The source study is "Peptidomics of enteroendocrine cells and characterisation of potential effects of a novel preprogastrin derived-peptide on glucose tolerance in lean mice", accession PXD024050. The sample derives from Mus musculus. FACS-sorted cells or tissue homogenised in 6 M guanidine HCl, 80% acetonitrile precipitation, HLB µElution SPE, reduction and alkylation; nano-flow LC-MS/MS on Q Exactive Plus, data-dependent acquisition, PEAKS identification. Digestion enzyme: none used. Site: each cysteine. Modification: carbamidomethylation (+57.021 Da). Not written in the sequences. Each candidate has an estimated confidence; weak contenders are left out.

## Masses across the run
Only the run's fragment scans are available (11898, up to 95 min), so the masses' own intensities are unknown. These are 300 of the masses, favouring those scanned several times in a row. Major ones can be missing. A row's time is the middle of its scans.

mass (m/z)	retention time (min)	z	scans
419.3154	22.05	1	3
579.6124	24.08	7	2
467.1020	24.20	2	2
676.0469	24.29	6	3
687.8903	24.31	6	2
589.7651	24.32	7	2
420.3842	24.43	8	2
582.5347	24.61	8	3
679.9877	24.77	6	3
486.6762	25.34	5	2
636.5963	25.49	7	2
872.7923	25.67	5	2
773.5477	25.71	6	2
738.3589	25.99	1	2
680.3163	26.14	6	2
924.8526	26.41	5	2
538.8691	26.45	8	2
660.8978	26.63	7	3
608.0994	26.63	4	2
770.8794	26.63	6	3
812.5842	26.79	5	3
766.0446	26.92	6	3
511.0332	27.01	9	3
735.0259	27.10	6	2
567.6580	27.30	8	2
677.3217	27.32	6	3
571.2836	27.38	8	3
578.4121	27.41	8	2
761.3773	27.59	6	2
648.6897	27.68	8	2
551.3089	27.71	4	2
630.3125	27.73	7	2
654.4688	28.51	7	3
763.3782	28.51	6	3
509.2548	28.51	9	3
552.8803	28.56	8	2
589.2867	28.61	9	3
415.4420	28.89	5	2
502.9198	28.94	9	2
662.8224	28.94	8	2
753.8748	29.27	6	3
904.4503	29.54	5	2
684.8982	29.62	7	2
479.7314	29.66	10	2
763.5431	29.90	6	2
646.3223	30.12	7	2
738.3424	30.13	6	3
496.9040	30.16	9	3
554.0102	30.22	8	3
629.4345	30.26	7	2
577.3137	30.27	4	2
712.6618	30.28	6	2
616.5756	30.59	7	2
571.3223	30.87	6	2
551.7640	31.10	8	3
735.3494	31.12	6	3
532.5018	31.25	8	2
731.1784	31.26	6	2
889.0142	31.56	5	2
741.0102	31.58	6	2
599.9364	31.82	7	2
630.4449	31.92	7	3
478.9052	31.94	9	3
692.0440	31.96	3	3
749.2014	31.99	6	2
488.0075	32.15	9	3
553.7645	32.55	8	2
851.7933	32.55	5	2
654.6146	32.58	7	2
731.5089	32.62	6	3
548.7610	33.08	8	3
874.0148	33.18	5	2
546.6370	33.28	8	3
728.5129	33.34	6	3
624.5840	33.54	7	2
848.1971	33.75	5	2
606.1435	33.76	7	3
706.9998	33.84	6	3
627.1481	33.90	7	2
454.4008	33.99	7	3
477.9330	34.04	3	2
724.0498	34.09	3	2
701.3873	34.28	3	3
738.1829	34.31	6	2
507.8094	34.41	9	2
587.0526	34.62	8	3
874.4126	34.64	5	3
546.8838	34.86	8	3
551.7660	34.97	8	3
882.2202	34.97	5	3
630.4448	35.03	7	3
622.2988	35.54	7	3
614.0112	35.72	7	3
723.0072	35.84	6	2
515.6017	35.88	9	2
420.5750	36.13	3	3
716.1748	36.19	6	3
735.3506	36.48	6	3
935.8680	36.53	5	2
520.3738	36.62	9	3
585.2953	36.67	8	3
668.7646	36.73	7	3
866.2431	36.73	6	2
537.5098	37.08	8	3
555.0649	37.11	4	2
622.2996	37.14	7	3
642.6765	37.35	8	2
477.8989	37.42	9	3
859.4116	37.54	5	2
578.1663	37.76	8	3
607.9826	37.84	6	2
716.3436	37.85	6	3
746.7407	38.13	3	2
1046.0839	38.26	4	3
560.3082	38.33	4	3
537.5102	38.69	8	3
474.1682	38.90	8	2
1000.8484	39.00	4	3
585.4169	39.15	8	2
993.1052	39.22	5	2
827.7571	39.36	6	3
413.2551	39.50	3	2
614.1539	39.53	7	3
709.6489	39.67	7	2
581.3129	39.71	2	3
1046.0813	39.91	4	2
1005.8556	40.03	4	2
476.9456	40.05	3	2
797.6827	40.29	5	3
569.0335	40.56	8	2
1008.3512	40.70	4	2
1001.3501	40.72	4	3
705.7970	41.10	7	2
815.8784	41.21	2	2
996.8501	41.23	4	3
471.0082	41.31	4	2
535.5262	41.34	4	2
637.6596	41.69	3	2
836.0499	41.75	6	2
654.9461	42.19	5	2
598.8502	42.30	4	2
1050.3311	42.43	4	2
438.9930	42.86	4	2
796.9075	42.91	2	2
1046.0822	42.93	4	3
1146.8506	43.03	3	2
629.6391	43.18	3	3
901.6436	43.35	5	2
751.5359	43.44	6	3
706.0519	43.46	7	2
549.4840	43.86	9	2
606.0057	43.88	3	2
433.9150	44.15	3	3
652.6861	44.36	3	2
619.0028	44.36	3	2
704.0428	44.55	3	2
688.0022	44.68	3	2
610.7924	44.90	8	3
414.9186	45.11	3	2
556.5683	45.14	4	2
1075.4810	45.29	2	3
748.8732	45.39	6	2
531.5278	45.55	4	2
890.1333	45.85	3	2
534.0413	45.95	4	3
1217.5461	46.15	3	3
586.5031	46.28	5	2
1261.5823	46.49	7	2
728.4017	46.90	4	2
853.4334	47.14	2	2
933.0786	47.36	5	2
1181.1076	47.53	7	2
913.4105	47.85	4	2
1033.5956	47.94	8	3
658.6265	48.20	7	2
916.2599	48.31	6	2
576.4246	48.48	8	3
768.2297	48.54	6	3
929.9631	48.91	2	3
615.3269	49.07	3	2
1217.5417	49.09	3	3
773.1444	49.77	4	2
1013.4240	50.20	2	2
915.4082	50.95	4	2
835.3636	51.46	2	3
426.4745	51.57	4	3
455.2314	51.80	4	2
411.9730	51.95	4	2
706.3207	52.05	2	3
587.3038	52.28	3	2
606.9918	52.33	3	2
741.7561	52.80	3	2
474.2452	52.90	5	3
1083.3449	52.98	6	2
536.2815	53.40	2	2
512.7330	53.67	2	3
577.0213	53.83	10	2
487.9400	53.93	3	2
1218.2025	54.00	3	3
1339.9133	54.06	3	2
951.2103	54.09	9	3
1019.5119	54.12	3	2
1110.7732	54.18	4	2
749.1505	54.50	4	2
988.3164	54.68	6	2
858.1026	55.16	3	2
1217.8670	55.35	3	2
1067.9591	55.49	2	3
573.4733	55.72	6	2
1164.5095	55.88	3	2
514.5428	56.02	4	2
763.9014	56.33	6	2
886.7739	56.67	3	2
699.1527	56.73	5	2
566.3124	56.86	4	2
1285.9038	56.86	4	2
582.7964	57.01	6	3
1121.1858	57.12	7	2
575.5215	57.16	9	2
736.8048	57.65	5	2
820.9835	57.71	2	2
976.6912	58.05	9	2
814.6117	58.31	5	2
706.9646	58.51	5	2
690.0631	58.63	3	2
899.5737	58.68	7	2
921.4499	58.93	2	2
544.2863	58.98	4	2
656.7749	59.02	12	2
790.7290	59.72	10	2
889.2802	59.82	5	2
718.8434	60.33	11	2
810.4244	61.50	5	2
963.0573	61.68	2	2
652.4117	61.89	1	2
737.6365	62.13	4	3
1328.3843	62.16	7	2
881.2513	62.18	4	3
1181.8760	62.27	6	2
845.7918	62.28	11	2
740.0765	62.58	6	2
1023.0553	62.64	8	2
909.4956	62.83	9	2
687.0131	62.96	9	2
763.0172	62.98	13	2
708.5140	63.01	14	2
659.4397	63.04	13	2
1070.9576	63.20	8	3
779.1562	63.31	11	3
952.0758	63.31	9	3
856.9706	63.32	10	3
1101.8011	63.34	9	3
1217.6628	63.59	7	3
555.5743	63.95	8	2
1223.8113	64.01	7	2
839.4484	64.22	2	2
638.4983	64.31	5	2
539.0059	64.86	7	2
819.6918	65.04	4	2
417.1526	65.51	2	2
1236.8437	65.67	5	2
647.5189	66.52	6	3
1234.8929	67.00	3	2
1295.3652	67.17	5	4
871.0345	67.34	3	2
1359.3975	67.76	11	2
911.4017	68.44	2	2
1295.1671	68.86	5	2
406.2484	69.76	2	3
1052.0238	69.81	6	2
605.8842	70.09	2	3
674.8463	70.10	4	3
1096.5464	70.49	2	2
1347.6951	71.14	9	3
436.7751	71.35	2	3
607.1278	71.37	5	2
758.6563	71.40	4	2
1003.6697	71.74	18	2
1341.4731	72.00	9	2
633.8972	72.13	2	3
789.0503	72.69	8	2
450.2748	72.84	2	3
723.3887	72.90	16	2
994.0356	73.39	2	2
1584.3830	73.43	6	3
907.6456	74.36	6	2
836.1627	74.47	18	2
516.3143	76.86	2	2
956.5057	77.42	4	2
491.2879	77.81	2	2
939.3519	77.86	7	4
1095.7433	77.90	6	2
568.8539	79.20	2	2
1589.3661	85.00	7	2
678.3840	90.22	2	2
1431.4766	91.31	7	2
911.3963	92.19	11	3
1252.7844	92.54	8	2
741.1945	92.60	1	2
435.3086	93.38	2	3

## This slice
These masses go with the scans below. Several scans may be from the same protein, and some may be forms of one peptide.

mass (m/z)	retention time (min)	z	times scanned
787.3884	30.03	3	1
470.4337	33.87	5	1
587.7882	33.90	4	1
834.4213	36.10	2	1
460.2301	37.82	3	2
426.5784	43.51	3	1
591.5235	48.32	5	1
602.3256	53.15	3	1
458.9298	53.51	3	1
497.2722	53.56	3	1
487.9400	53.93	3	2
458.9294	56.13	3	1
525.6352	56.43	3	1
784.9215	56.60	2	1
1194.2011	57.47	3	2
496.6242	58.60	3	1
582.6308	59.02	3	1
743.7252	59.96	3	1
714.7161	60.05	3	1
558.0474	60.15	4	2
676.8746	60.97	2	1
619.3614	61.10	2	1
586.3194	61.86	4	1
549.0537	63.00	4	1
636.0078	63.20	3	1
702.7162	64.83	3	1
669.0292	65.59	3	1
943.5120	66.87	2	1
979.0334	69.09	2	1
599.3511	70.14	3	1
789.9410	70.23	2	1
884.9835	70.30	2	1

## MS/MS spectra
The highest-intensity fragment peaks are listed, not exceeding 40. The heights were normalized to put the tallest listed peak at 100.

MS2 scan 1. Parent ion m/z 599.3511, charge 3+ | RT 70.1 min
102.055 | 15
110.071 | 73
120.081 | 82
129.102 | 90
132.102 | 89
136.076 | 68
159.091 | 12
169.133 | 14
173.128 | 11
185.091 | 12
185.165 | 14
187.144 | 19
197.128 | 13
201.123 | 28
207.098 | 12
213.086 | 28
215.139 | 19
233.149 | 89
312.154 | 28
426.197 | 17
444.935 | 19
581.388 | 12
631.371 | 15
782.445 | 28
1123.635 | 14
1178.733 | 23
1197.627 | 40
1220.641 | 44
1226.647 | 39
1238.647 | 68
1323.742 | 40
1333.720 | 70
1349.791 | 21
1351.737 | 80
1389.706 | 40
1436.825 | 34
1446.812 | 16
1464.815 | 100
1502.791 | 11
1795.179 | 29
Best hit: DPVNFKLLSHSLLVTL (0.99)
Source protein: Hemoglobin subunit alpha (HBA, P01966, Bos taurus) (or a close relative), a common contaminant
Peak labels:
mz,ion
132.102,y1
233.149,y2
213.086,b2
312.154,b3
426.197,b4
1238.647,b11
1351.737,b12
1464.815,b13
782.445,b14^2
215.139,y2-18
1220.641,b11-18
1333.720,b12-18
1446.812,b13-18
185.091,a2
1323.742,a12
1436.825,a13
169.133,int PV-28
173.128,int LS-28
197.128,int PV
201.123,int LS
110.071,imm(H)
120.081,imm(F)

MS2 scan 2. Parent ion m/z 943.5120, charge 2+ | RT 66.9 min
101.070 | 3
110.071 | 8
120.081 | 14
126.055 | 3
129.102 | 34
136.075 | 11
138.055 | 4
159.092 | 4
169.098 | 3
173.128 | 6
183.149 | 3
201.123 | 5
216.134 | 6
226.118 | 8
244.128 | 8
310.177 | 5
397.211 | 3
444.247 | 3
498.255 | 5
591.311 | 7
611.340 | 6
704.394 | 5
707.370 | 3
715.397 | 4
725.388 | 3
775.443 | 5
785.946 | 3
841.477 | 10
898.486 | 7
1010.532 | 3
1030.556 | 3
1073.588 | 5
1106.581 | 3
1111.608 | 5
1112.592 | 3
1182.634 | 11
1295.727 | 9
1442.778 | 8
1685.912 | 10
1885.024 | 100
Best hit: SLDKFLANVSTVLTSKY (0.90)
Source protein: Hemoglobin subunit alpha (HBA, P01966, Bos taurus) (or a close relative), a common contaminant
Peak labels:
mz,ion
310.177,y2
397.211,y3
498.255,y4
611.340,y5
898.486,y8
1111.608,y10
1182.634,y11
1295.727,y12
1442.778,y13
785.946,y14^2
1685.912,y15
201.123,b2
444.247,b4
591.311,b5
704.394,b6
775.443,b7
173.128,a2
120.081,imm(F)
136.075,imm(Y)

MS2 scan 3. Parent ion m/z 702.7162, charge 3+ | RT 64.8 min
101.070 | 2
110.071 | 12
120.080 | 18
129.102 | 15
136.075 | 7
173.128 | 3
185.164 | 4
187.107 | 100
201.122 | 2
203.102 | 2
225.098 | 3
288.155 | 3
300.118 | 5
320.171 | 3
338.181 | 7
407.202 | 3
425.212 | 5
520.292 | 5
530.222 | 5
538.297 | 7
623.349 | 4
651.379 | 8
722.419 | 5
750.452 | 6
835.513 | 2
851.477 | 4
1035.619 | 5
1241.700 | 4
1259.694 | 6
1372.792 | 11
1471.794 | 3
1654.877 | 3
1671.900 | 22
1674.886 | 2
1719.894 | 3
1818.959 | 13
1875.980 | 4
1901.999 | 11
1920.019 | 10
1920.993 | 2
Best hit: LSHSLLVTLASHLPSDFTPA (0.99)
Source protein: Hemoglobin subunit alpha (HBA, P01966, Bos taurus) (or a close relative), a common contaminant
Peak labels:
mz,ion
187.107,y2
288.155,y3
201.122,b2
338.181,b3
425.212,b4
538.297,b5
651.379,b6
750.452,b7
1035.619,b10
1259.694,b12
1372.792,b13
1671.900,b16
1818.959,b17
1920.019,b18
320.171,b3-18
407.202,b4-18
520.292,b5-18
1241.700,b12-18
1901.999,b18-18
173.128,a2
225.098,int SH
300.118,int PSD
110.071,imm(H)
120.080,imm(F)

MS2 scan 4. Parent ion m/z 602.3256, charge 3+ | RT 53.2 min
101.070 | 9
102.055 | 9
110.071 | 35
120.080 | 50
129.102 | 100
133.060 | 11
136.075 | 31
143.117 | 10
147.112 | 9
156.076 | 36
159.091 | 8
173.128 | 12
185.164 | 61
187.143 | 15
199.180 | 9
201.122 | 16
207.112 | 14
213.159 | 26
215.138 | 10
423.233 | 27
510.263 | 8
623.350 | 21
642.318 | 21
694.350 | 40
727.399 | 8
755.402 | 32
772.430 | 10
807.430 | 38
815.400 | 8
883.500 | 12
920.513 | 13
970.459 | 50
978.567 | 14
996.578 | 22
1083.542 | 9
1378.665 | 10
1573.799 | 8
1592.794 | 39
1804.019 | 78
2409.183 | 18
Best hit: LVTLASHLPSDFTPAVH (0.90)
Source protein: Hemoglobin subunit alpha (HBA, P01966, Bos taurus) (or a close relative), a common contaminant
Peak labels:
mz,ion
156.076,y1
423.233,y4
970.459,y9
1083.542,y10
1378.665,y13
1592.794,y15
213.159,b2
185.164,a2
110.071,imm(H)
120.080,imm(F)

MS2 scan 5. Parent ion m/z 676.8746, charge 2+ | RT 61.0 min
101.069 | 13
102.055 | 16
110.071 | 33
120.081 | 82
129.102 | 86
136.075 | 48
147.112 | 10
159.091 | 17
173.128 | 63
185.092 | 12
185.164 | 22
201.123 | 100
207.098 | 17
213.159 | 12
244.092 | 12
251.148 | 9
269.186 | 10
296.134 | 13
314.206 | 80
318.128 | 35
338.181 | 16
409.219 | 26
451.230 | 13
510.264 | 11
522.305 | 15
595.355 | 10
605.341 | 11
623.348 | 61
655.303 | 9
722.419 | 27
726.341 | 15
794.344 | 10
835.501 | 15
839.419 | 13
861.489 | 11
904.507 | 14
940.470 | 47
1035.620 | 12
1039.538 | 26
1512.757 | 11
Best hit: SLLVTLASHLPSD (0.99)
Source protein: Hemoglobin subunit alpha (HBA, P01966, Bos taurus) (or a close relative), a common contaminant
Peak labels:
mz,ion
318.128,y3
655.303,y6
726.341,y7
839.419,y8
940.470,y9
1039.538,y10
201.123,b2
314.206,b3
1035.620,b10
173.128,a2
185.092,int PS
185.164,int LV-28
213.159,int LV
251.148,int HL
296.134,int ASH
338.181,int SHL
409.219,int LASH
110.071,imm(H)

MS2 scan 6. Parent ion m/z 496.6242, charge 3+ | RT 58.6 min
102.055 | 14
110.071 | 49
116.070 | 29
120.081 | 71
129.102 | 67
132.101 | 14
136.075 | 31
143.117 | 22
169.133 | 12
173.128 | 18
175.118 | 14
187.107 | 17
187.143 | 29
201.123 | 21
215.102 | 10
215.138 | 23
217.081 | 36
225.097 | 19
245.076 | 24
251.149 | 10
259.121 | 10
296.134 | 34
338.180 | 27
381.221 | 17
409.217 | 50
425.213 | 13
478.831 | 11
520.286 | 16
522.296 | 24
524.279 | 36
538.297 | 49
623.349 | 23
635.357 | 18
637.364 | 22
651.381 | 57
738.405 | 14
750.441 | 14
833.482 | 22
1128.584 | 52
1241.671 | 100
Compared with scan 3, this peptide measures about 618.28 Da lighter. The peaks in common include that scan's b2, b3, b4, b5, b6 and b7.
Best hit: LSHSLLVTLASHLP (0.99)
Source protein: Hemoglobin subunit alpha (HBA, P01966, Bos taurus) (or a close relative), a common contaminant
Peak labels:
mz,ion
116.070,y1
524.279,y5
637.364,y6
738.405,y7
201.123,b2
338.180,b3
425.213,b4
538.297,b5
651.381,b6
750.441,b7
520.286,b5-18
833.482,b8-18
173.128,a2
296.134,int ASH
409.217,int LASH
110.071,imm(H)

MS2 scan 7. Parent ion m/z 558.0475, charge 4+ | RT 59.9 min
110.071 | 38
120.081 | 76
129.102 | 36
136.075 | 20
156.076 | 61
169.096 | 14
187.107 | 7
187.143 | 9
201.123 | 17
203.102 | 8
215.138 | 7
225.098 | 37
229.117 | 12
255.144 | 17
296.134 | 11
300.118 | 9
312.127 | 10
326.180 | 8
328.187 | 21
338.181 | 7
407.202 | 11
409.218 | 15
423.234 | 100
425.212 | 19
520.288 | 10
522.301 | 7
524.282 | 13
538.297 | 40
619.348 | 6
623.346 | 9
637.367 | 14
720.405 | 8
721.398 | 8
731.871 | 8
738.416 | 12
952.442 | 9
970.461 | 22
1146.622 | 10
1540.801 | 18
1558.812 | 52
Compared with scan 4, this peptide measures about 424.21 Da heavier. Recurring here: scan 4's y1, y4 and y9. Moved by the same mass: that scan's b2 to 637.367 (b6 here).
Best hit: SHSLLVTLASHLPSDFTPAVH (0.99)
Source protein: Hemoglobin subunit alpha (HBA, P01966, Bos taurus) (or a close relative), a common contaminant
Peak labels:
mz,ion
156.076,y1
255.144,y2
326.180,y3
423.234,y4
524.282,y5
970.461,y9
225.098,b2
312.127,b3
425.212,b4
538.297,b5
637.367,b6
738.416,b7
1146.622,b11
1558.812,b15
952.442,y9-18
407.202,b4-18
619.348,b6-18
720.405,b7-18
1540.801,b15-18
169.096,int PA
187.143,int TL-28
201.123,int SL
215.138,int TL
296.134,int ASH
300.118,int PSD
338.181,int HSL
409.218,int LASH
110.071,imm(H)
120.081,imm(F)

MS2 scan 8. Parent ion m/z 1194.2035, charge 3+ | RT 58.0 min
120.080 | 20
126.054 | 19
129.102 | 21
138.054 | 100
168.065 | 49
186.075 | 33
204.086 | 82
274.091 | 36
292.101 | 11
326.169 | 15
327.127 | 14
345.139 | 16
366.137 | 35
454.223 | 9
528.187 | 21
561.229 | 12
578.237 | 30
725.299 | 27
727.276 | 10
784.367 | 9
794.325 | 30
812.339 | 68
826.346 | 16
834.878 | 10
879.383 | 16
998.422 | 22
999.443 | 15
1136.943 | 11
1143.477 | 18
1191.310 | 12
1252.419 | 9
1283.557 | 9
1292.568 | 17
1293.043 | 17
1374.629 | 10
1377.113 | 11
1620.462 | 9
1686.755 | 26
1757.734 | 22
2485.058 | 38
Best hit: unknown

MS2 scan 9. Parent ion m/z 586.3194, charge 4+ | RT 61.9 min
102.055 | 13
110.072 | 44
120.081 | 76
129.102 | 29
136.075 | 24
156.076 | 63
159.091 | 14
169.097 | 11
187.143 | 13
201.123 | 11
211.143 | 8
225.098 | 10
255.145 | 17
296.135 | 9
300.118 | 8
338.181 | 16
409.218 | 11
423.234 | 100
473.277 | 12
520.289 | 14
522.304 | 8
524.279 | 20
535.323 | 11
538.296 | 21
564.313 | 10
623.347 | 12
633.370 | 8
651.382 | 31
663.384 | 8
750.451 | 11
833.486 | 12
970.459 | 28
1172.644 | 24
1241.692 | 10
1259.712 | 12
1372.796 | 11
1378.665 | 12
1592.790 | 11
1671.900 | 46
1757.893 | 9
Compared with scan 7, the neutral mass is about 113.09 Da heavier. The peaks in common include that scan's y1, y2, y4, y5 and y9. Shifted by that mass: that scan's b2 to 338.181 (b3 here), b4 to 538.296 (b5 here), b5 to 651.382 (b6 here), b6 to 750.451 (b7 here), b11 to 1259.712 (b12 here).
Best hit: LSHSLLVTLASHLPSDFTPAVH (0.99)
Source protein: Hemoglobin subunit alpha (HBA, P01966, Bos taurus) (or a close relative), a common contaminant
Peak labels:
mz,ion
156.076,y1
255.145,y2
423.234,y4
524.279,y5
970.459,y9
1378.665,y13
1592.790,y15
201.123,b2
338.181,b3
538.296,b5
651.382,b6
750.451,b7
1259.712,b12
1372.796,b13
1671.900,b16
520.289,b5-18
633.370,b6-18
833.486,b8-18
1241.692,b12-18
169.097,int PA
211.143,int LP
225.098,int SH
296.135,int ASH
300.118,int PSD
409.218,int LASH
110.072,imm(H)
120.081,imm(F)

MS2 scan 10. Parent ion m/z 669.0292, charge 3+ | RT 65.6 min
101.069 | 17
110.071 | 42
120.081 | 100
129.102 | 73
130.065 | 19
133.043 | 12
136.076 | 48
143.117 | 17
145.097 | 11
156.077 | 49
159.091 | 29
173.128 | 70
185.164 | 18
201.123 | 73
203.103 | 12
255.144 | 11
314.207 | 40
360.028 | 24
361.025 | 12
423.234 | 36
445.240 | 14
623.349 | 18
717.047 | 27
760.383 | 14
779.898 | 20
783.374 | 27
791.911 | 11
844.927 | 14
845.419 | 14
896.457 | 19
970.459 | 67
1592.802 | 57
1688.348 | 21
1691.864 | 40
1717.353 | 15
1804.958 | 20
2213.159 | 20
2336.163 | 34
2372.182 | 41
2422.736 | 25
Against scan 4, the neutral mass is about 200.11 Da heavier. The peaks in common include that scan's y1, y4, y9 and y15.
Best hit: SLLVTLASHLPSDFTPAVH (0.90)
Source protein: Hemoglobin subunit alpha (HBA, P01966, Bos taurus) (or a close relative), a common contaminant
Peak labels:
mz,ion
156.077,y1
255.144,y2
423.234,y4
970.459,y9
1592.802,y15
1691.864,y16
1804.958,y17
201.123,b2
314.207,b3
173.128,a2
110.071,imm(H)
120.081,imm(F)

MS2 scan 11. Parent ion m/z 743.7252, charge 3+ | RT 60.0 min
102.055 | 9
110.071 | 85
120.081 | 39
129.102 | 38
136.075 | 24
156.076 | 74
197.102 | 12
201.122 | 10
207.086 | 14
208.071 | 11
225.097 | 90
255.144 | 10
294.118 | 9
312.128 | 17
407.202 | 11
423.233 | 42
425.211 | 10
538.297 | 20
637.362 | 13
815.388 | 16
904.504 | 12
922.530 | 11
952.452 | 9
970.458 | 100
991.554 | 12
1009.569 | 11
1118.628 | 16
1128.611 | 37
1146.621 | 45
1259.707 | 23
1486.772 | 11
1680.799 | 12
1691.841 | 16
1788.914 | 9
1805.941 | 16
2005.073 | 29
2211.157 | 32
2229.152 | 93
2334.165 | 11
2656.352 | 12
The same neutral mass as scan 7, at another charge and at about the same time. Recurring here: that scan's b4, b5, b6, b11, y1, y2, y4 and y9.
Best hit: SHSLLVTLASHLPSDFTPAVH (0.99)
Source protein: Hemoglobin subunit alpha (HBA, P01966, Bos taurus) (or a close relative), a common contaminant
Peak labels:
mz,ion
156.076,y1
255.144,y2
423.233,y4
970.458,y9
2005.073,y19
225.097,b2
312.128,b3
425.211,b4
538.297,b5
637.362,b6
922.530,b9
1009.569,b10
1146.621,b11
1259.707,b12
952.452,y9-18
207.086,b2-18
294.118,b3-18
407.202,b4-18
991.554,b10-18
1128.611,b11-18
1788.914,b17-18
197.102,a2
1118.628,a11
2229.152,prec
201.122,int SL
110.071,imm(H)
120.081,imm(F)

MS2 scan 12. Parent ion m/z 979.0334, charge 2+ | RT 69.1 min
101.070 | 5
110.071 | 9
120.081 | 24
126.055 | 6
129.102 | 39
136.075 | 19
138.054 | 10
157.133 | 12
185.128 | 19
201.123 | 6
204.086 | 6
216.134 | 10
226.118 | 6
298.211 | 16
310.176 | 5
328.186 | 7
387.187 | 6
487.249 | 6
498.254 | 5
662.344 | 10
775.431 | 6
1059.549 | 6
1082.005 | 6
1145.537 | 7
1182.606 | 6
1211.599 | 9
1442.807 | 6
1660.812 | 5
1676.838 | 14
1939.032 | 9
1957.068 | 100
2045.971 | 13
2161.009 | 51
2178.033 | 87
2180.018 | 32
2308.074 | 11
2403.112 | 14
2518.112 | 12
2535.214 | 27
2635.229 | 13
Relative to scan 2, the neutral mass is about 71.04 Da heavier. Shared peaks include scan 2's y2, y4 and y13. Moved by the same mass: that scan's b5 to 662.344 (b6 here), b6 to 775.431 (b7 here).
Best hit: ASLDKFLANVSTVLTSKY (0.90)
Source protein: Hemoglobin subunit alpha (HBA, P01966, Bos taurus) (or a close relative), a common contaminant
Peak labels:
mz,ion
310.176,y2
498.254,y4
1442.807,y13
387.187,b4
662.344,b6
775.431,b7
1957.068,prec
120.081,imm(F)
136.075,imm(Y)

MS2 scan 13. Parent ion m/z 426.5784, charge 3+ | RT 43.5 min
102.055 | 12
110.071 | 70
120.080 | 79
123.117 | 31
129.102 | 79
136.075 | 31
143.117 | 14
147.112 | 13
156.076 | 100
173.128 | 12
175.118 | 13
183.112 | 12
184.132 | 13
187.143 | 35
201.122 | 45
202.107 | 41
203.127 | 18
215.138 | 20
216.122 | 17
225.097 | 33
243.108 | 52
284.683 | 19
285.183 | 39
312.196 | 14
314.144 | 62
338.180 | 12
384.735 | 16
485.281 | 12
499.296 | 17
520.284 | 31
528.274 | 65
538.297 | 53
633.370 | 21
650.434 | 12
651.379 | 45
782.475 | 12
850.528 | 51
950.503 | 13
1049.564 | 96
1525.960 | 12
Relative to scan 6, the neutral mass is about 210.14 Da lighter. Shared peaks include that scan's b2, b3, b5 and b6. Moved by the same mass: that scan's y5 to 314.144 (y3 here), y7 to 528.274 (y5 here).
Best hit: LSHSLLVTLASH (0.99)
Source protein: Hemoglobin subunit alpha (HBA, P01966, Bos taurus) (or a close relative), a common contaminant
Peak labels:
mz,ion
156.076,y1
243.108,y2
314.144,y3
528.274,y5
201.122,b2
338.180,b3
538.297,b5
651.379,b6
225.097,y2-18
183.112,b2-18
520.284,b5-18
633.370,b6-18
173.128,a2
187.143,int TL-28
215.138,int TL
110.071,imm(H)

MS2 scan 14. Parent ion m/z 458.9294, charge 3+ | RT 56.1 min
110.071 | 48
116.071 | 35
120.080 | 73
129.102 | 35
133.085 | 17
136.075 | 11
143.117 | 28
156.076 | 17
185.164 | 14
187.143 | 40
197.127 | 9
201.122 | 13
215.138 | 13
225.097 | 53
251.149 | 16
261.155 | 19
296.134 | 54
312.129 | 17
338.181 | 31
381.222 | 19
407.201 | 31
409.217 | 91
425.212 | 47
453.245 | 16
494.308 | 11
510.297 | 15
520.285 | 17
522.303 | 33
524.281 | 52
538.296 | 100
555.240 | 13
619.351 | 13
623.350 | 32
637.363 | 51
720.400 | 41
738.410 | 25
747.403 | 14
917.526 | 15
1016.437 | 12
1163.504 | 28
Against scan 6, this peptide measures about 113.08 Da lighter. The peaks in common include that scan's y1 and y5. Moved by the same mass: that scan's b3 to 225.097 (b2 here), b4 to 312.129 (b3 here), b5 to 425.212 (b4 here), b6 to 538.296 (b5 here), b7 to 637.363 (b6 here).
Best hit: SHSLLVTLASHLP (0.99)
Source protein: Hemoglobin subunit alpha (HBA, P01966, Bos taurus) (or a close relative), a common contaminant
Peak labels:
mz,ion
116.071,y1
453.245,y4
524.281,y5
225.097,b2
312.129,b3
425.212,b4
538.296,b5
637.363,b6
738.410,b7
407.201,b4-18
520.285,b5-18
619.351,b6-18
720.400,b7-18
187.143,int TL-28
197.127,int TL-18
201.122,int SL
215.138,int TL
251.149,int HL
296.134,int ASH
338.181,int HSL
409.217,int LASH
110.071,imm(H)

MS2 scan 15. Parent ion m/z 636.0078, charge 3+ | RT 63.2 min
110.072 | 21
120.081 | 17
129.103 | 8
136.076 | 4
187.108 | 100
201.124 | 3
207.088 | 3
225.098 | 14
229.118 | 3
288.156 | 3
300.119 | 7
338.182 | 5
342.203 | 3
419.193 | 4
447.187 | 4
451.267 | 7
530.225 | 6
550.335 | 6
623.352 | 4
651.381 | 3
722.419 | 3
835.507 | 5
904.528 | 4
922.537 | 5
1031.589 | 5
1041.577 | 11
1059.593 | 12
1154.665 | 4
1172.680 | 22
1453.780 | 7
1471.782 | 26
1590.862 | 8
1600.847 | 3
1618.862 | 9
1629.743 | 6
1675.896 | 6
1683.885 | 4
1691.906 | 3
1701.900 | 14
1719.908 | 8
Relative to scan 3, this peptide measures about 200.13 Da lighter. Recurring here: scan 3's y2 and y3. Moved by the same mass: that scan's b7 to 550.335 (b5 here), b10 to 835.507 (b8 here), b12 to 1059.593 (b10 here), b13 to 1172.680 (b11 here), b16 to 1471.782 (b14 here).
Best hit: HSLLVTLASHLPSDFTPA (0.98)
Source protein: Hemoglobin subunit alpha (HBA, P01966, Bos taurus) (or a close relative), a common contaminant
Peak labels:
mz,ion
187.108,y2
288.156,y3
225.098,b2
338.182,b3
451.267,b4
550.335,b5
651.381,b6
835.507,b8
922.537,b9
1059.593,b10
1172.680,b11
1471.782,b14
1618.862,b15
1719.908,b16
207.088,b2-18
904.528,b9-18
1041.577,b10-18
1154.665,b11-18
1453.780,b14-18
1600.847,b15-18
1701.900,b16-18
1590.862,a15
1691.906,a16
201.124,int SL
300.119,int PSD
447.187,int PSDF
110.072,imm(H)
120.081,imm(F)

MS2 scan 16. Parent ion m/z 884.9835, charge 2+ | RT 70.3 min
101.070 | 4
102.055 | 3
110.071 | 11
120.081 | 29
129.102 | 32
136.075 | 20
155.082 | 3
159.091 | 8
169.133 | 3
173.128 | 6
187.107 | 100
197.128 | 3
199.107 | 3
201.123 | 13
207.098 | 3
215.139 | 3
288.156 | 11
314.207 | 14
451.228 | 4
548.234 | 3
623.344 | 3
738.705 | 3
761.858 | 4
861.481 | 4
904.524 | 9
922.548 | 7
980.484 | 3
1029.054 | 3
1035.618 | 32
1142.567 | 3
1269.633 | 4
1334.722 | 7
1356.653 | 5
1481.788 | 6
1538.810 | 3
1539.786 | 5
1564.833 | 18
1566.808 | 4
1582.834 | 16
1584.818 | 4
Against scan 15, this peptide measures about 137.05 Da lighter. Shared peaks include scan 15's y2 and y3. Moved by the same mass: scan 15's b10 to 922.548 (b9 here), b11 to 1035.618 (b10 here), b14 to 1334.722 (b13 here), b15 to 1481.788 (b14 here), b16 to 1582.834 (b15 here).
Best hit: SLLVTLASHLPSDFTPA (0.90)
Source protein: Hemoglobin subunit alpha (HBA, P01966, Bos taurus) (or a close relative), a common contaminant
Peak labels:
mz,ion
187.107,y2
288.156,y3
1142.567,y11
1356.653,y13
201.123,b2
314.207,b3
922.548,b9
1035.618,b10
1334.722,b13
1481.788,b14
1582.834,b15
904.524,b9-18
1564.833,b15-18
173.128,a2
197.128,int TL-18
199.107,int TP
215.139,int TL
548.234,int PSDFT
110.071,imm(H)
120.081,imm(F)

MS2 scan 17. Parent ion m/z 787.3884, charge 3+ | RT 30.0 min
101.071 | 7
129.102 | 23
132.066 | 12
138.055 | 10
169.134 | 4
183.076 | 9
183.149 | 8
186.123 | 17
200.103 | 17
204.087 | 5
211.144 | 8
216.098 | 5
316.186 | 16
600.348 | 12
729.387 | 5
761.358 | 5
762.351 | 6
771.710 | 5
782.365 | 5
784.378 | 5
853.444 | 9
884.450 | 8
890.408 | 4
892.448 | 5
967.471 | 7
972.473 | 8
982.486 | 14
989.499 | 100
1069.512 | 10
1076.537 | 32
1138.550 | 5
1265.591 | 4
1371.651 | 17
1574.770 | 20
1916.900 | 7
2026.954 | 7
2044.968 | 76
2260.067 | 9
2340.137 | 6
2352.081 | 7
Best hit: AQGKPVSGQESSQSPYERQPLS (0.99)
Source protein: Protein transport protein Sec31A (Sec31a, Q3UPL0)
Peak labels:
mz,ion
316.186,y3
600.348,y5
729.387,y6
892.448,y7
989.499,y8
1076.537,y9
890.408,y16^2
200.103,b2
853.444,b9
982.486,b10
1069.512,b11
1371.651,b14
1916.900,b18
2044.968,b19
972.473,y8-17
183.076,b2-17
1138.550,b12-18
2026.954,b19-18
183.149,int PL-28
186.123,int GK
211.144,int PL
216.098,int SQ
101.071,imm(Q)

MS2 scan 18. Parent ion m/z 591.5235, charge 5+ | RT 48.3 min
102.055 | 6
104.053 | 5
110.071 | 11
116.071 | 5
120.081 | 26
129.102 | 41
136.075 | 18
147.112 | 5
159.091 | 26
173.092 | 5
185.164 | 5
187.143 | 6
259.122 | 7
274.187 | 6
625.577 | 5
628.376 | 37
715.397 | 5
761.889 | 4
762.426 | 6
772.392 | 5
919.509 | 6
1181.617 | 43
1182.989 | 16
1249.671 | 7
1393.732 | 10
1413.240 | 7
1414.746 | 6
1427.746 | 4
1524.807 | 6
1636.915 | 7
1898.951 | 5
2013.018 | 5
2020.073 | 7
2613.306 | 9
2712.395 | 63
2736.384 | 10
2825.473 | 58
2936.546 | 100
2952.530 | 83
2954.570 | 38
Best hit: KIVDQIRPDRQTLMWSATWPKEVR (0.90)
Source protein: Probable ATP-dependent RNA helicase DDX5 (Ddx5, Q61656) (or a close relative)
Peak labels:
mz,ion
274.187,y2
628.376,y5
2613.306,y21
2712.395,y22
2825.473,y23
1413.240,y23^2
102.055,imm(E)
104.053,imm(M)
159.091,imm(W)

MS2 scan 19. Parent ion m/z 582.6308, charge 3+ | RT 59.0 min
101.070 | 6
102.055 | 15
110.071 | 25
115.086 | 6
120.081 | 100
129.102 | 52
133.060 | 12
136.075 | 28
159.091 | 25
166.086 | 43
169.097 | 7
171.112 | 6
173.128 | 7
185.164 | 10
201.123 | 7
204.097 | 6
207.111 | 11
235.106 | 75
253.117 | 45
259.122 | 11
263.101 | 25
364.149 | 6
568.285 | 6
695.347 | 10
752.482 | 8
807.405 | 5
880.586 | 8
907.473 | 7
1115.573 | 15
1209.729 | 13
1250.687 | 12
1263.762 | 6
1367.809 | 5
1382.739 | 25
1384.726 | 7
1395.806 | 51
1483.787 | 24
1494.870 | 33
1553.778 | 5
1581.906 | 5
Best hit: DFTPAVHASLDKFLAN (0.90)
Source protein: Hemoglobin subunit alpha (HBA, P01966, Bos taurus) (or a close relative), a common contaminant
Peak labels:
mz,ion
133.060,y1
204.097,y2
907.473,y8
1115.573,y10
1382.739,y13
1483.787,y14
263.101,b2
364.149,b3
807.405,b15^2
235.106,a2
169.097,int PA
171.112,int AV
173.128,int SL-28
201.123,int SL
110.071,imm(H)
120.081,imm(F)

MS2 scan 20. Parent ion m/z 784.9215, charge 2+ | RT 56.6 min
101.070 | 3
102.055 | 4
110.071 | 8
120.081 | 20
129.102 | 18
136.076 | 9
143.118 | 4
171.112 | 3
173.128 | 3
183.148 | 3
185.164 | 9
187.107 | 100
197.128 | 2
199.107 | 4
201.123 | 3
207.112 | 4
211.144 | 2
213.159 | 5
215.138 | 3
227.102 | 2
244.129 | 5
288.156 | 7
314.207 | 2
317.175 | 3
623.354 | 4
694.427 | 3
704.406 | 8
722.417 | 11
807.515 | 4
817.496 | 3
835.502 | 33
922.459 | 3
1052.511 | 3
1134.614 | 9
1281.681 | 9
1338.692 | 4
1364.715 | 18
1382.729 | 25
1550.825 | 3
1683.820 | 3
Compared with scan 16, this peptide measures about 200.12 Da lighter. Recurring here: scan 16's y2 and y3. Shifted by that mass: scan 16's b9 to 722.417 (b7 here), b10 to 835.502 (b8 here), b13 to 1134.614 (b11 here), b14 to 1281.681 (b12 here), b15 to 1382.729 (b13 here).
Best hit: LVTLASHLPSDFTPA (0.99)
Source protein: Hemoglobin subunit alpha (HBA, P01966, Bos taurus) (or a close relative), a common contaminant
Peak labels:
mz,ion
187.107,y2
288.156,y3
213.159,b2
314.207,b3
722.417,b7
835.502,b8
1134.614,b11
1281.681,b12
1382.729,b13
704.406,b7-18
817.496,b8-18
1364.715,b13-18
185.164,a2
694.427,a7
171.112,int TP-28
173.128,int VT-28
183.148,int LP-28
197.128,int TL-18
199.107,int TP
201.123,int VT
211.144,int LP
215.138,int TL
110.071,imm(H)
120.081,imm(F)

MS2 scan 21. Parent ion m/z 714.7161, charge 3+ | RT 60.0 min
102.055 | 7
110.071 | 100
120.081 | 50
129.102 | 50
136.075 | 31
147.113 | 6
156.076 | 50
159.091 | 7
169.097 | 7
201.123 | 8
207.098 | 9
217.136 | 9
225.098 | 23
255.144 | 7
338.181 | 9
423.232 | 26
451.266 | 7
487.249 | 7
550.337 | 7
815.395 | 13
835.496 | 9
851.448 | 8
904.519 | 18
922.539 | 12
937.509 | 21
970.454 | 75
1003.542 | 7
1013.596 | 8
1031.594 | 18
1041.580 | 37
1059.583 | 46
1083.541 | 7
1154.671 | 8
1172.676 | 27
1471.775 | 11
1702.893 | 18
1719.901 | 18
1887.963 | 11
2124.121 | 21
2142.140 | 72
Relative to scan 11, the neutral mass is about 87.03 Da lighter. Recurring here: scan 11's y1, y2, y4 and y9. Moved by the same mass: scan 11's b3 to 225.098 (b2 here), b4 to 338.181 (b3 here), b5 to 451.266 (b4 here), b6 to 550.337 (b5 here), b9 to 835.496 (b8 here).
Best hit: HSLLVTLASHLPSDFTPAVH (0.99)
Source protein: Hemoglobin subunit alpha (HBA, P01966, Bos taurus) (or a close relative), a common contaminant
Peak labels:
mz,ion
156.076,y1
255.144,y2
423.232,y4
970.454,y9
1083.541,y10
225.098,b2
338.181,b3
451.266,b4
550.337,b5
835.496,b8
922.539,b9
1059.583,b10
1172.676,b11
1471.775,b14
1719.901,b16
1887.963,b18
904.519,b9-18
1041.580,b10-18
1154.671,b11-18
851.448,b16-18^2
1031.594,a10
169.097,int PA
201.123,int SL
110.071,imm(H)
120.081,imm(F)

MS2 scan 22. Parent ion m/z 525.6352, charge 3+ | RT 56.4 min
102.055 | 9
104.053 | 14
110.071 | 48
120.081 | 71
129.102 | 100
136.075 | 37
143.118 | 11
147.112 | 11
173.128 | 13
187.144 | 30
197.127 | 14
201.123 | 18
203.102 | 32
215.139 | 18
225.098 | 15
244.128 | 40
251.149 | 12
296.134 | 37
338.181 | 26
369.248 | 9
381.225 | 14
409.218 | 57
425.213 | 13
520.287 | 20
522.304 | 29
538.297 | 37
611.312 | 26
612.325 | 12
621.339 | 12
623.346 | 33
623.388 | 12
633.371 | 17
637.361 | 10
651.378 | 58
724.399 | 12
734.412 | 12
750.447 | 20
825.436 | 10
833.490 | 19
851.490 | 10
Relative to scan 6, the neutral mass is about 87.03 Da heavier. The peaks in common include scan 6's b2, b3, b4, b5, b6 and b7. Shifted by that mass: scan 6's y1 to 203.102 (y2 here), y5 to 611.312 (y6 here), y6 to 724.399 (y7 here), y7 to 825.436 (y8 here).
Best hit: LSHSLLVTLASHLPS (0.99)
Source protein: Hemoglobin subunit alpha (HBA, P01966, Bos taurus) (or a close relative), a common contaminant
Peak labels:
mz,ion
203.102,y2
611.312,y6
724.399,y7
825.436,y8
201.123,b2
338.181,b3
425.213,b4
538.297,b5
651.378,b6
750.447,b7
851.490,b8
520.287,b5-18
633.371,b6-18
833.490,b8-18
173.128,a2
623.388,a6
296.134,int ASH
409.218,int LASH
110.071,imm(H)

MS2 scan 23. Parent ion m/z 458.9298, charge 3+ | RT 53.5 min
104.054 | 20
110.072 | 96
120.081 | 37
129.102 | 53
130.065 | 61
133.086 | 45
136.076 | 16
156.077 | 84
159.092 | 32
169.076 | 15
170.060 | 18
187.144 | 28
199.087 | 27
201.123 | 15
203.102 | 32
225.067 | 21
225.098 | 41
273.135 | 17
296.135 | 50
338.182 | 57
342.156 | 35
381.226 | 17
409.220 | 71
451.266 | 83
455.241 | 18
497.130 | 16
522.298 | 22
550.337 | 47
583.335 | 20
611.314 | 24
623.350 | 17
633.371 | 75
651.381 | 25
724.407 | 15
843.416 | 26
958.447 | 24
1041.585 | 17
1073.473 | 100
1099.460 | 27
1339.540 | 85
Relative to scan 22, the neutral mass is about 200.12 Da lighter. Recurring here: scan 22's y2 and y6. Shifted by that mass: scan 22's b4 to 225.098 (b2 here), b5 to 338.182 (b3 here), b6 to 451.266 (b4 here), b7 to 550.337 (b5 here), b8 to 651.381 (b6 here).
Best hit: HSLLVTLASHLPS (0.99)
Source protein: Hemoglobin subunit alpha (HBA, P01966, Bos taurus) (or a close relative), a common contaminant
Peak labels:
mz,ion
203.102,y2
611.314,y6
225.098,b2
338.182,b3
451.266,b4
550.337,b5
651.381,b6
633.371,b6-18
1041.585,b10-18
296.135,int ASH
409.220,int LASH
110.072,imm(H)

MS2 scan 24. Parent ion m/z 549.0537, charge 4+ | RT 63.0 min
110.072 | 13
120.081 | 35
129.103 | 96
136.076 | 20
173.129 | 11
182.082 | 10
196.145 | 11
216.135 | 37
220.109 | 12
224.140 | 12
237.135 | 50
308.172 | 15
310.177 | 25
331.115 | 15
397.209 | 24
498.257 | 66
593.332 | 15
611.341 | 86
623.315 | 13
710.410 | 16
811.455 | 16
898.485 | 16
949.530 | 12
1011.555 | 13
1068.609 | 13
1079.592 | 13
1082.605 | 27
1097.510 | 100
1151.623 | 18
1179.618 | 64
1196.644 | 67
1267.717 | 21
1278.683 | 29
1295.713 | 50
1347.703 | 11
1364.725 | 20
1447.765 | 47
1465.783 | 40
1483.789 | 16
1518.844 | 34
Relative to scan 12, this peptide measures about 236.13 Da heavier. Recurring here: scan 12's y2 and y4. Moved by the same mass: scan 12's b4 to 623.315 (b6 here), b6 to 898.485 (b8 here), b7 to 1011.555 (b9 here).
Best hit: VHASLDKFLANVSTVLTSKY (0.99)
Source protein: Hemoglobin subunit alpha (HBA, P01966, Bos taurus) (or a close relative), a common contaminant
Peak labels:
mz,ion
182.082,y1
310.177,y2
397.209,y3
498.257,y4
611.341,y5
710.410,y6
811.455,y7
237.135,b2
308.172,b3
623.315,b6
898.485,b8
1011.555,b9
1082.605,b10
1196.644,b11
1295.713,b12
1483.789,b14
593.332,y5-18
1179.618,b11-17
1278.683,b12-17
1364.725,b13-18
1465.783,b14-18
1267.717,a12
216.135,int SK
110.072,imm(H)
120.081,imm(F)
136.076,imm(Y)

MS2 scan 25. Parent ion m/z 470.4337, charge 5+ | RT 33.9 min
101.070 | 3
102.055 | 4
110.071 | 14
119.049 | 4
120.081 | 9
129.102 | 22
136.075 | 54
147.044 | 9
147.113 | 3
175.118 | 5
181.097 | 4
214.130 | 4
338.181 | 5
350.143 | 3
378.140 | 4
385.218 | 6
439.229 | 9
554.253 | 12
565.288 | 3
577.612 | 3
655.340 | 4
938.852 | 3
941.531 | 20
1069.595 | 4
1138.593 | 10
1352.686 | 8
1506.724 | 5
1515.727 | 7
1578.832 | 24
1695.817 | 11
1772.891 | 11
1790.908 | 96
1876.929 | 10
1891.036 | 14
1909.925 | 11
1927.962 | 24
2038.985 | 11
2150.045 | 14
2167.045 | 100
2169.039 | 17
Best hit: YQEHPDLARRTAQEVDTYR (0.99)
Source protein: Probable ATP-dependent RNA helicase DDX5 (Ddx5, Q61656)
Peak labels:
mz,ion
175.118,y1
338.181,y2
439.229,y3
554.253,y4
1578.832,y13
565.288,y14^3
1790.908,y15
1927.962,y16
1695.817,b14
1909.925,b16
1772.891,y15-18
2038.985,y17-18
2167.045,y18-18
350.143,int HPD
101.070,imm(Q)
102.055,imm(E)
110.071,imm(H)
136.075,imm(Y)

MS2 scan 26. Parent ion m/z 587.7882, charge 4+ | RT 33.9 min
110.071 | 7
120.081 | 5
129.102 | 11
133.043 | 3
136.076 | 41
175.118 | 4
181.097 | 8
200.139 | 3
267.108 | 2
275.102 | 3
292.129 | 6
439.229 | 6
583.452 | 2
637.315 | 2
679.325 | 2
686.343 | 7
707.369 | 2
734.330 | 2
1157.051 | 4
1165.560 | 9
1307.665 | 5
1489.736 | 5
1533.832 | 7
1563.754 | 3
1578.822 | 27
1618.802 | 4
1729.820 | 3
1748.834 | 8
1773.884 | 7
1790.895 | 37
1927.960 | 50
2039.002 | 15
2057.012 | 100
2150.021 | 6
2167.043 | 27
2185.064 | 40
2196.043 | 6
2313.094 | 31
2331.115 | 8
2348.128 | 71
The same neutral mass as scan 25, in a different charge state and at about the same time. Recurring here: scan 25's y1, y3, y13, y15 and y16.
Best hit: YQEHPDLARRTAQEVDTYR (0.90)
Source protein: Probable ATP-dependent RNA helicase DDX5 (Ddx5, Q61656)
Peak labels:
mz,ion
175.118,y1
439.229,y3
1578.822,y13
1790.895,y15
1927.960,y16
2057.012,y17
686.343,y17^3
2185.064,y18
292.129,b2
637.315,b16^3
1773.884,y15-17
2039.002,y17-18
2167.043,y18-18
275.102,b2-17
2348.128,prec
267.108,int EH
110.071,imm(H)
136.076,imm(Y)

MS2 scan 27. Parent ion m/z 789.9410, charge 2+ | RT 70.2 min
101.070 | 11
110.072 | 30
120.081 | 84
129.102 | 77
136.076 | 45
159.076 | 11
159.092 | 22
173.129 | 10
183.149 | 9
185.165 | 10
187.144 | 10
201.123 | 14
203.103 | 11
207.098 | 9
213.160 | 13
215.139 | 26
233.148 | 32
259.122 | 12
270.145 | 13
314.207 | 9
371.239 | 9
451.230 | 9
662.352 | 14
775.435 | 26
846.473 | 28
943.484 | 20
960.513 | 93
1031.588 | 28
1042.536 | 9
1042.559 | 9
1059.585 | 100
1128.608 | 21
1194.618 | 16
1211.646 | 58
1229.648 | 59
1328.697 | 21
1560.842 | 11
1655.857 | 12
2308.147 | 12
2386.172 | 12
Best hit: ASLDKFLANVSTVLT (0.99)
Source protein: Hemoglobin subunit alpha (HBA, P01966, Bos taurus) (or a close relative), a common contaminant
Peak labels:
mz,ion
233.148,y2
159.076,b2
662.352,b6
775.435,b7
846.473,b8
960.513,b9
1059.585,b10
215.139,y2-18
314.207,y3-18
943.484,b9-17
1042.559,b10-17
1128.608,b11-18
1229.648,b12-18
1031.588,a10
173.129,int SL-28
185.165,int VL-28
201.123,int SL
213.160,int VL
120.081,imm(F)

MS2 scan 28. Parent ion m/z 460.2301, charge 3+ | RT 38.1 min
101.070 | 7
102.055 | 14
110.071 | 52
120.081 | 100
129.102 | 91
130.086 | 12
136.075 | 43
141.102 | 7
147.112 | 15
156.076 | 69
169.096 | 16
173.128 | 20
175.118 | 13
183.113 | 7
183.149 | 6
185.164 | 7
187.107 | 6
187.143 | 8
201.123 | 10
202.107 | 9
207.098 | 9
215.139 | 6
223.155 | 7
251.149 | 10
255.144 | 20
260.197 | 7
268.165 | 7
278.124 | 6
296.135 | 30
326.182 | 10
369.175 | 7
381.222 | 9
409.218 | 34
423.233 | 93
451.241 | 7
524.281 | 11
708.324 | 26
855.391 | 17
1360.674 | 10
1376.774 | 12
Against scan 10, this peptide measures about 626.40 Da lighter. Shared peaks include that scan's y1, y2 and y4.
Best hit: ASHLPSDFTPAVH (0.99)
Source protein: Hemoglobin subunit alpha (HBA, P01966, Bos taurus) (or a close relative), a common contaminant
Peak labels:
mz,ion
156.076,y1
255.144,y2
326.182,y3
423.233,y4
524.281,y5
296.135,b3
409.218,b4
708.324,b7
855.391,b8
278.124,b3-18
381.222,a4
141.102,int PA-28
169.096,int PA
223.155,int HL-28
251.149,int HL
268.165,int PAV
110.071,imm(H)
120.081,imm(F)

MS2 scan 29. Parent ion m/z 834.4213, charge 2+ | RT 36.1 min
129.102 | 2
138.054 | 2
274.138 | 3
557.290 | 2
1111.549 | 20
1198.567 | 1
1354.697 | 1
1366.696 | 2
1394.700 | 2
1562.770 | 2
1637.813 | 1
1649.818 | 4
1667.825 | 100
Best hit: [Acetyl]-AAERSRSPVDSPVPAS (0.90)
Source protein: GTP-binding protein 1 (Gtpbp1, O08582)
Peak labels:
mz,ion
274.138,y3
557.290,y6
1354.697,y13
1111.549,b10
1198.567,b11
1394.700,b13
1562.770,b15
1366.696,a13
1667.825,prec

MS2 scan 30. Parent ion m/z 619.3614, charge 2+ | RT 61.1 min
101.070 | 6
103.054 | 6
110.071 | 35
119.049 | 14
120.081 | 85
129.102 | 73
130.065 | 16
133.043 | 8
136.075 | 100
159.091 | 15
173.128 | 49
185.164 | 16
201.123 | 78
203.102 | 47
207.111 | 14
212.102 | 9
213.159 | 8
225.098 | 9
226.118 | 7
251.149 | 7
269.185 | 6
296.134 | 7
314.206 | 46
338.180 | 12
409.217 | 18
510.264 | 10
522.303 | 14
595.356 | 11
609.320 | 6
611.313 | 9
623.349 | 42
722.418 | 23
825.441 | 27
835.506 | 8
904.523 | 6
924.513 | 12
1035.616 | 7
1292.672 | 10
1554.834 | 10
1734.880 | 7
Relative to scan 5, this peptide measures about 115.03 Da lighter. Shared peaks include scan 5's b2, b3 and b10. Moved by the same mass: that scan's y3 to 203.102 (y2 here), y7 to 611.313 (y6 here), y9 to 825.441 (y8 here), y10 to 924.513 (y9 here).
Best hit: SLLVTLASHLPS (0.90)
Source protein: Hemoglobin subunit alpha (HBA, P01966, Bos taurus) (or a close relative), a common contaminant
Peak labels:
mz,ion
203.102,y2
611.313,y6
825.441,y8
924.513,y9
201.123,b2
314.206,b3
1035.616,b10
904.523,b9-18
173.128,a2
296.134,int ASH
338.180,int SHL
409.217,int LASH
110.071,imm(H)

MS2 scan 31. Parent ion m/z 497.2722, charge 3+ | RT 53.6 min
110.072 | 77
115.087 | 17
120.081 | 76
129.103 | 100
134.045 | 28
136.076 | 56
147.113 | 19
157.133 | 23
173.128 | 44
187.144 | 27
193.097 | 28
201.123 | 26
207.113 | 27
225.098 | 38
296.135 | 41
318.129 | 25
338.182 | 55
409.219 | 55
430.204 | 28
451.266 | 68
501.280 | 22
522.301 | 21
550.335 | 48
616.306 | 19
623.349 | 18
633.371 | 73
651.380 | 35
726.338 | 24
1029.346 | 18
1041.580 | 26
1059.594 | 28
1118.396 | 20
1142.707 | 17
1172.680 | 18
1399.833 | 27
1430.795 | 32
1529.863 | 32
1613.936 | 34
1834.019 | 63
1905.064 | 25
Relative to scan 23, the neutral mass is about 115.03 Da heavier. Shared peaks include scan 23's b2, b3, b4, b5 and b6. Shifted by that mass: that scan's y2 to 318.129 (y3 here), y6 to 726.338 (y7 here).
Best hit: HSLLVTLASHLPSD (0.99)
Source protein: Hemoglobin subunit alpha (HBA, P01966, Bos taurus) (or a close relative), a common contaminant
Peak labels:
mz,ion
134.045,y1
318.129,y3
726.338,y7
225.098,b2
338.182,b3
451.266,b4
550.335,b5
651.380,b6
1059.594,b10
1172.680,b11
1041.580,b10-18
296.135,int ASH
409.219,int LASH
110.072,imm(H)

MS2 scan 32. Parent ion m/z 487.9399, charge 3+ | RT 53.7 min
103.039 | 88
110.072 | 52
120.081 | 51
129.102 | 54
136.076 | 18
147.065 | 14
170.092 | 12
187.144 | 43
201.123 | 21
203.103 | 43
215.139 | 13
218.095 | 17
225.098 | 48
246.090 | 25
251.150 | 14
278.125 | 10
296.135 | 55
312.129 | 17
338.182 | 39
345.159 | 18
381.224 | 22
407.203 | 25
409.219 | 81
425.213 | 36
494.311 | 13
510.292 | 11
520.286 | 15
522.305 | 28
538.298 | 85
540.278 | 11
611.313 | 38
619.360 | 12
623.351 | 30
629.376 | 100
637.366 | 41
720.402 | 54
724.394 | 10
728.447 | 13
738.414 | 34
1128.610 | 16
Relative to scan 23, the neutral mass is about 87.03 Da heavier. The peaks in common include scan 23's y2 and y6. Shifted by that mass: scan 23's b2 to 312.129 (b3 here), b3 to 425.213 (b4 here), b4 to 538.298 (b5 here), b5 to 637.366 (b6 here), b6 to 738.414 (b7 here).
Best hit: SHSLLVTLASHLPS (0.99)
Source protein: Hemoglobin subunit alpha (HBA, P01966, Bos taurus) (or a close relative), a common contaminant
Peak labels:
mz,ion
203.103,y2
540.278,y5
611.313,y6
724.394,y7
619.360,y12^2
225.098,b2
312.129,b3
425.213,b4
538.298,b5
637.366,b6
738.414,b7
510.292,y10-18^2
407.203,b4-18
520.286,b5-18
720.402,b7-18
1128.610,b11-18
187.144,int TL-28
201.123,int SL
215.139,int TL
251.150,int HL
278.125,int ASH-18
296.135,int ASH
338.182,int HSL
409.219,int LASH
110.072,imm(H)

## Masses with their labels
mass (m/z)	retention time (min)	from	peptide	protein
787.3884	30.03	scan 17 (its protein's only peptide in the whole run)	AQGKPVSGQESSQSPYERQPLS	Sec31a (rests on one peptide)
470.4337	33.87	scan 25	YQEHPDLARRTAQEVDTYR	Ddx5
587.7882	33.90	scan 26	YQEHPDLARRTAQEVDTYR	Ddx5
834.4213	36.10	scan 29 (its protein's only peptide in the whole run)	[Acetyl]-AAERSRSPVDSPVPAS	Gtpbp1 (rests on one peptide)
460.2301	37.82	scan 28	ASHLPSDFTPAVH	HBA of Bos taurus (or a close relative), a contaminant
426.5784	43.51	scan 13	LSHSLLVTLASH	HBA of Bos taurus (or a close relative), a contaminant
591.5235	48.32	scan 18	KIVDQIRPDRQTLMWSATWPKEVR	Ddx5 (or a close relative)
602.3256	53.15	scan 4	LVTLASHLPSDFTPAVH	HBA of Bos taurus (or a close relative), a contaminant
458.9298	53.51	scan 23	HSLLVTLASHLPS	HBA of Bos taurus (or a close relative), a contaminant
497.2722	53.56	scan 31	HSLLVTLASHLPSD	HBA of Bos taurus (or a close relative), a contaminant
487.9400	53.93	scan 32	SHSLLVTLASHLPS	HBA of Bos taurus (or a close relative), a contaminant
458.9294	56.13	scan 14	SHSLLVTLASHLP	HBA of Bos taurus (or a close relative), a contaminant
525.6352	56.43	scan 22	LSHSLLVTLASHLPS	HBA of Bos taurus (or a close relative), a contaminant
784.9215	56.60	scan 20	LVTLASHLPSDFTPA	HBA of Bos taurus (or a close relative), a contaminant
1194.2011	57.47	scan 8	not assigned	-
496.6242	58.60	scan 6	LSHSLLVTLASHLP	HBA of Bos taurus (or a close relative), a contaminant
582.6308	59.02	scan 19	DFTPAVHASLDKFLAN	HBA of Bos taurus (or a close relative), a contaminant
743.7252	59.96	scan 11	SHSLLVTLASHLPSDFTPAVH	HBA of Bos taurus (or a close relative), a contaminant
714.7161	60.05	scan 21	HSLLVTLASHLPSDFTPAVH	HBA of Bos taurus (or a close relative), a contaminant
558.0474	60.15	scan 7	SHSLLVTLASHLPSDFTPAVH	HBA of Bos taurus (or a close relative), a contaminant
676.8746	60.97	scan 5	SLLVTLASHLPSD	HBA of Bos taurus (or a close relative), a contaminant
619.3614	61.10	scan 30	SLLVTLASHLPS	HBA of Bos taurus (or a close relative), a contaminant
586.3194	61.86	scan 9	LSHSLLVTLASHLPSDFTPAVH	HBA of Bos taurus (or a close relative), a contaminant
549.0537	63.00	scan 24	VHASLDKFLANVSTVLTSKY	HBA of Bos taurus (or a close relative), a contaminant
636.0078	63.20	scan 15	HSLLVTLASHLPSDFTPA	HBA of Bos taurus (or a close relative), a contaminant
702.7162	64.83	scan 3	LSHSLLVTLASHLPSDFTPA	HBA of Bos taurus (or a close relative), a contaminant
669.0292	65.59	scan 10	SLLVTLASHLPSDFTPAVH	HBA of Bos taurus (or a close relative), a contaminant
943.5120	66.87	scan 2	SLDKFLANVSTVLTSKY	HBA of Bos taurus (or a close relative), a contaminant
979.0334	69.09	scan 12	ASLDKFLANVSTVLTSKY	HBA of Bos taurus (or a close relative), a contaminant
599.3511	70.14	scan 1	DPVNFKLLSHSLLVTL	HBA of Bos taurus (or a close relative), a contaminant
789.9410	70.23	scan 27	ASLDKFLANVSTVLT	HBA of Bos taurus (or a close relative), a contaminant
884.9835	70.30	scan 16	SLLVTLASHLPSDFTPA	HBA of Bos taurus (or a close relative), a contaminant

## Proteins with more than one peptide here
- Scans 1, 2, 3, 4, 5, 6, 7, 9, 10, 11, 12, 13, 14, 15, 16, 19, 20, 21, 22, 23, 24, 27, 28, 30, 31 and 32: 25 peptides of Hemoglobin subunit alpha (HBA, P01966, Bos taurus), a common contaminant. These scans cover residues 95-141 of its 142 residues.
- Scans 18, 25 and 26: 2 peptides of Probable ATP-dependent RNA helicase DDX5 (Ddx5, Q61656). These scans cover residues 59-77 and 264-287 of its 614 residues. 1 of the peptides could also come from a close relative.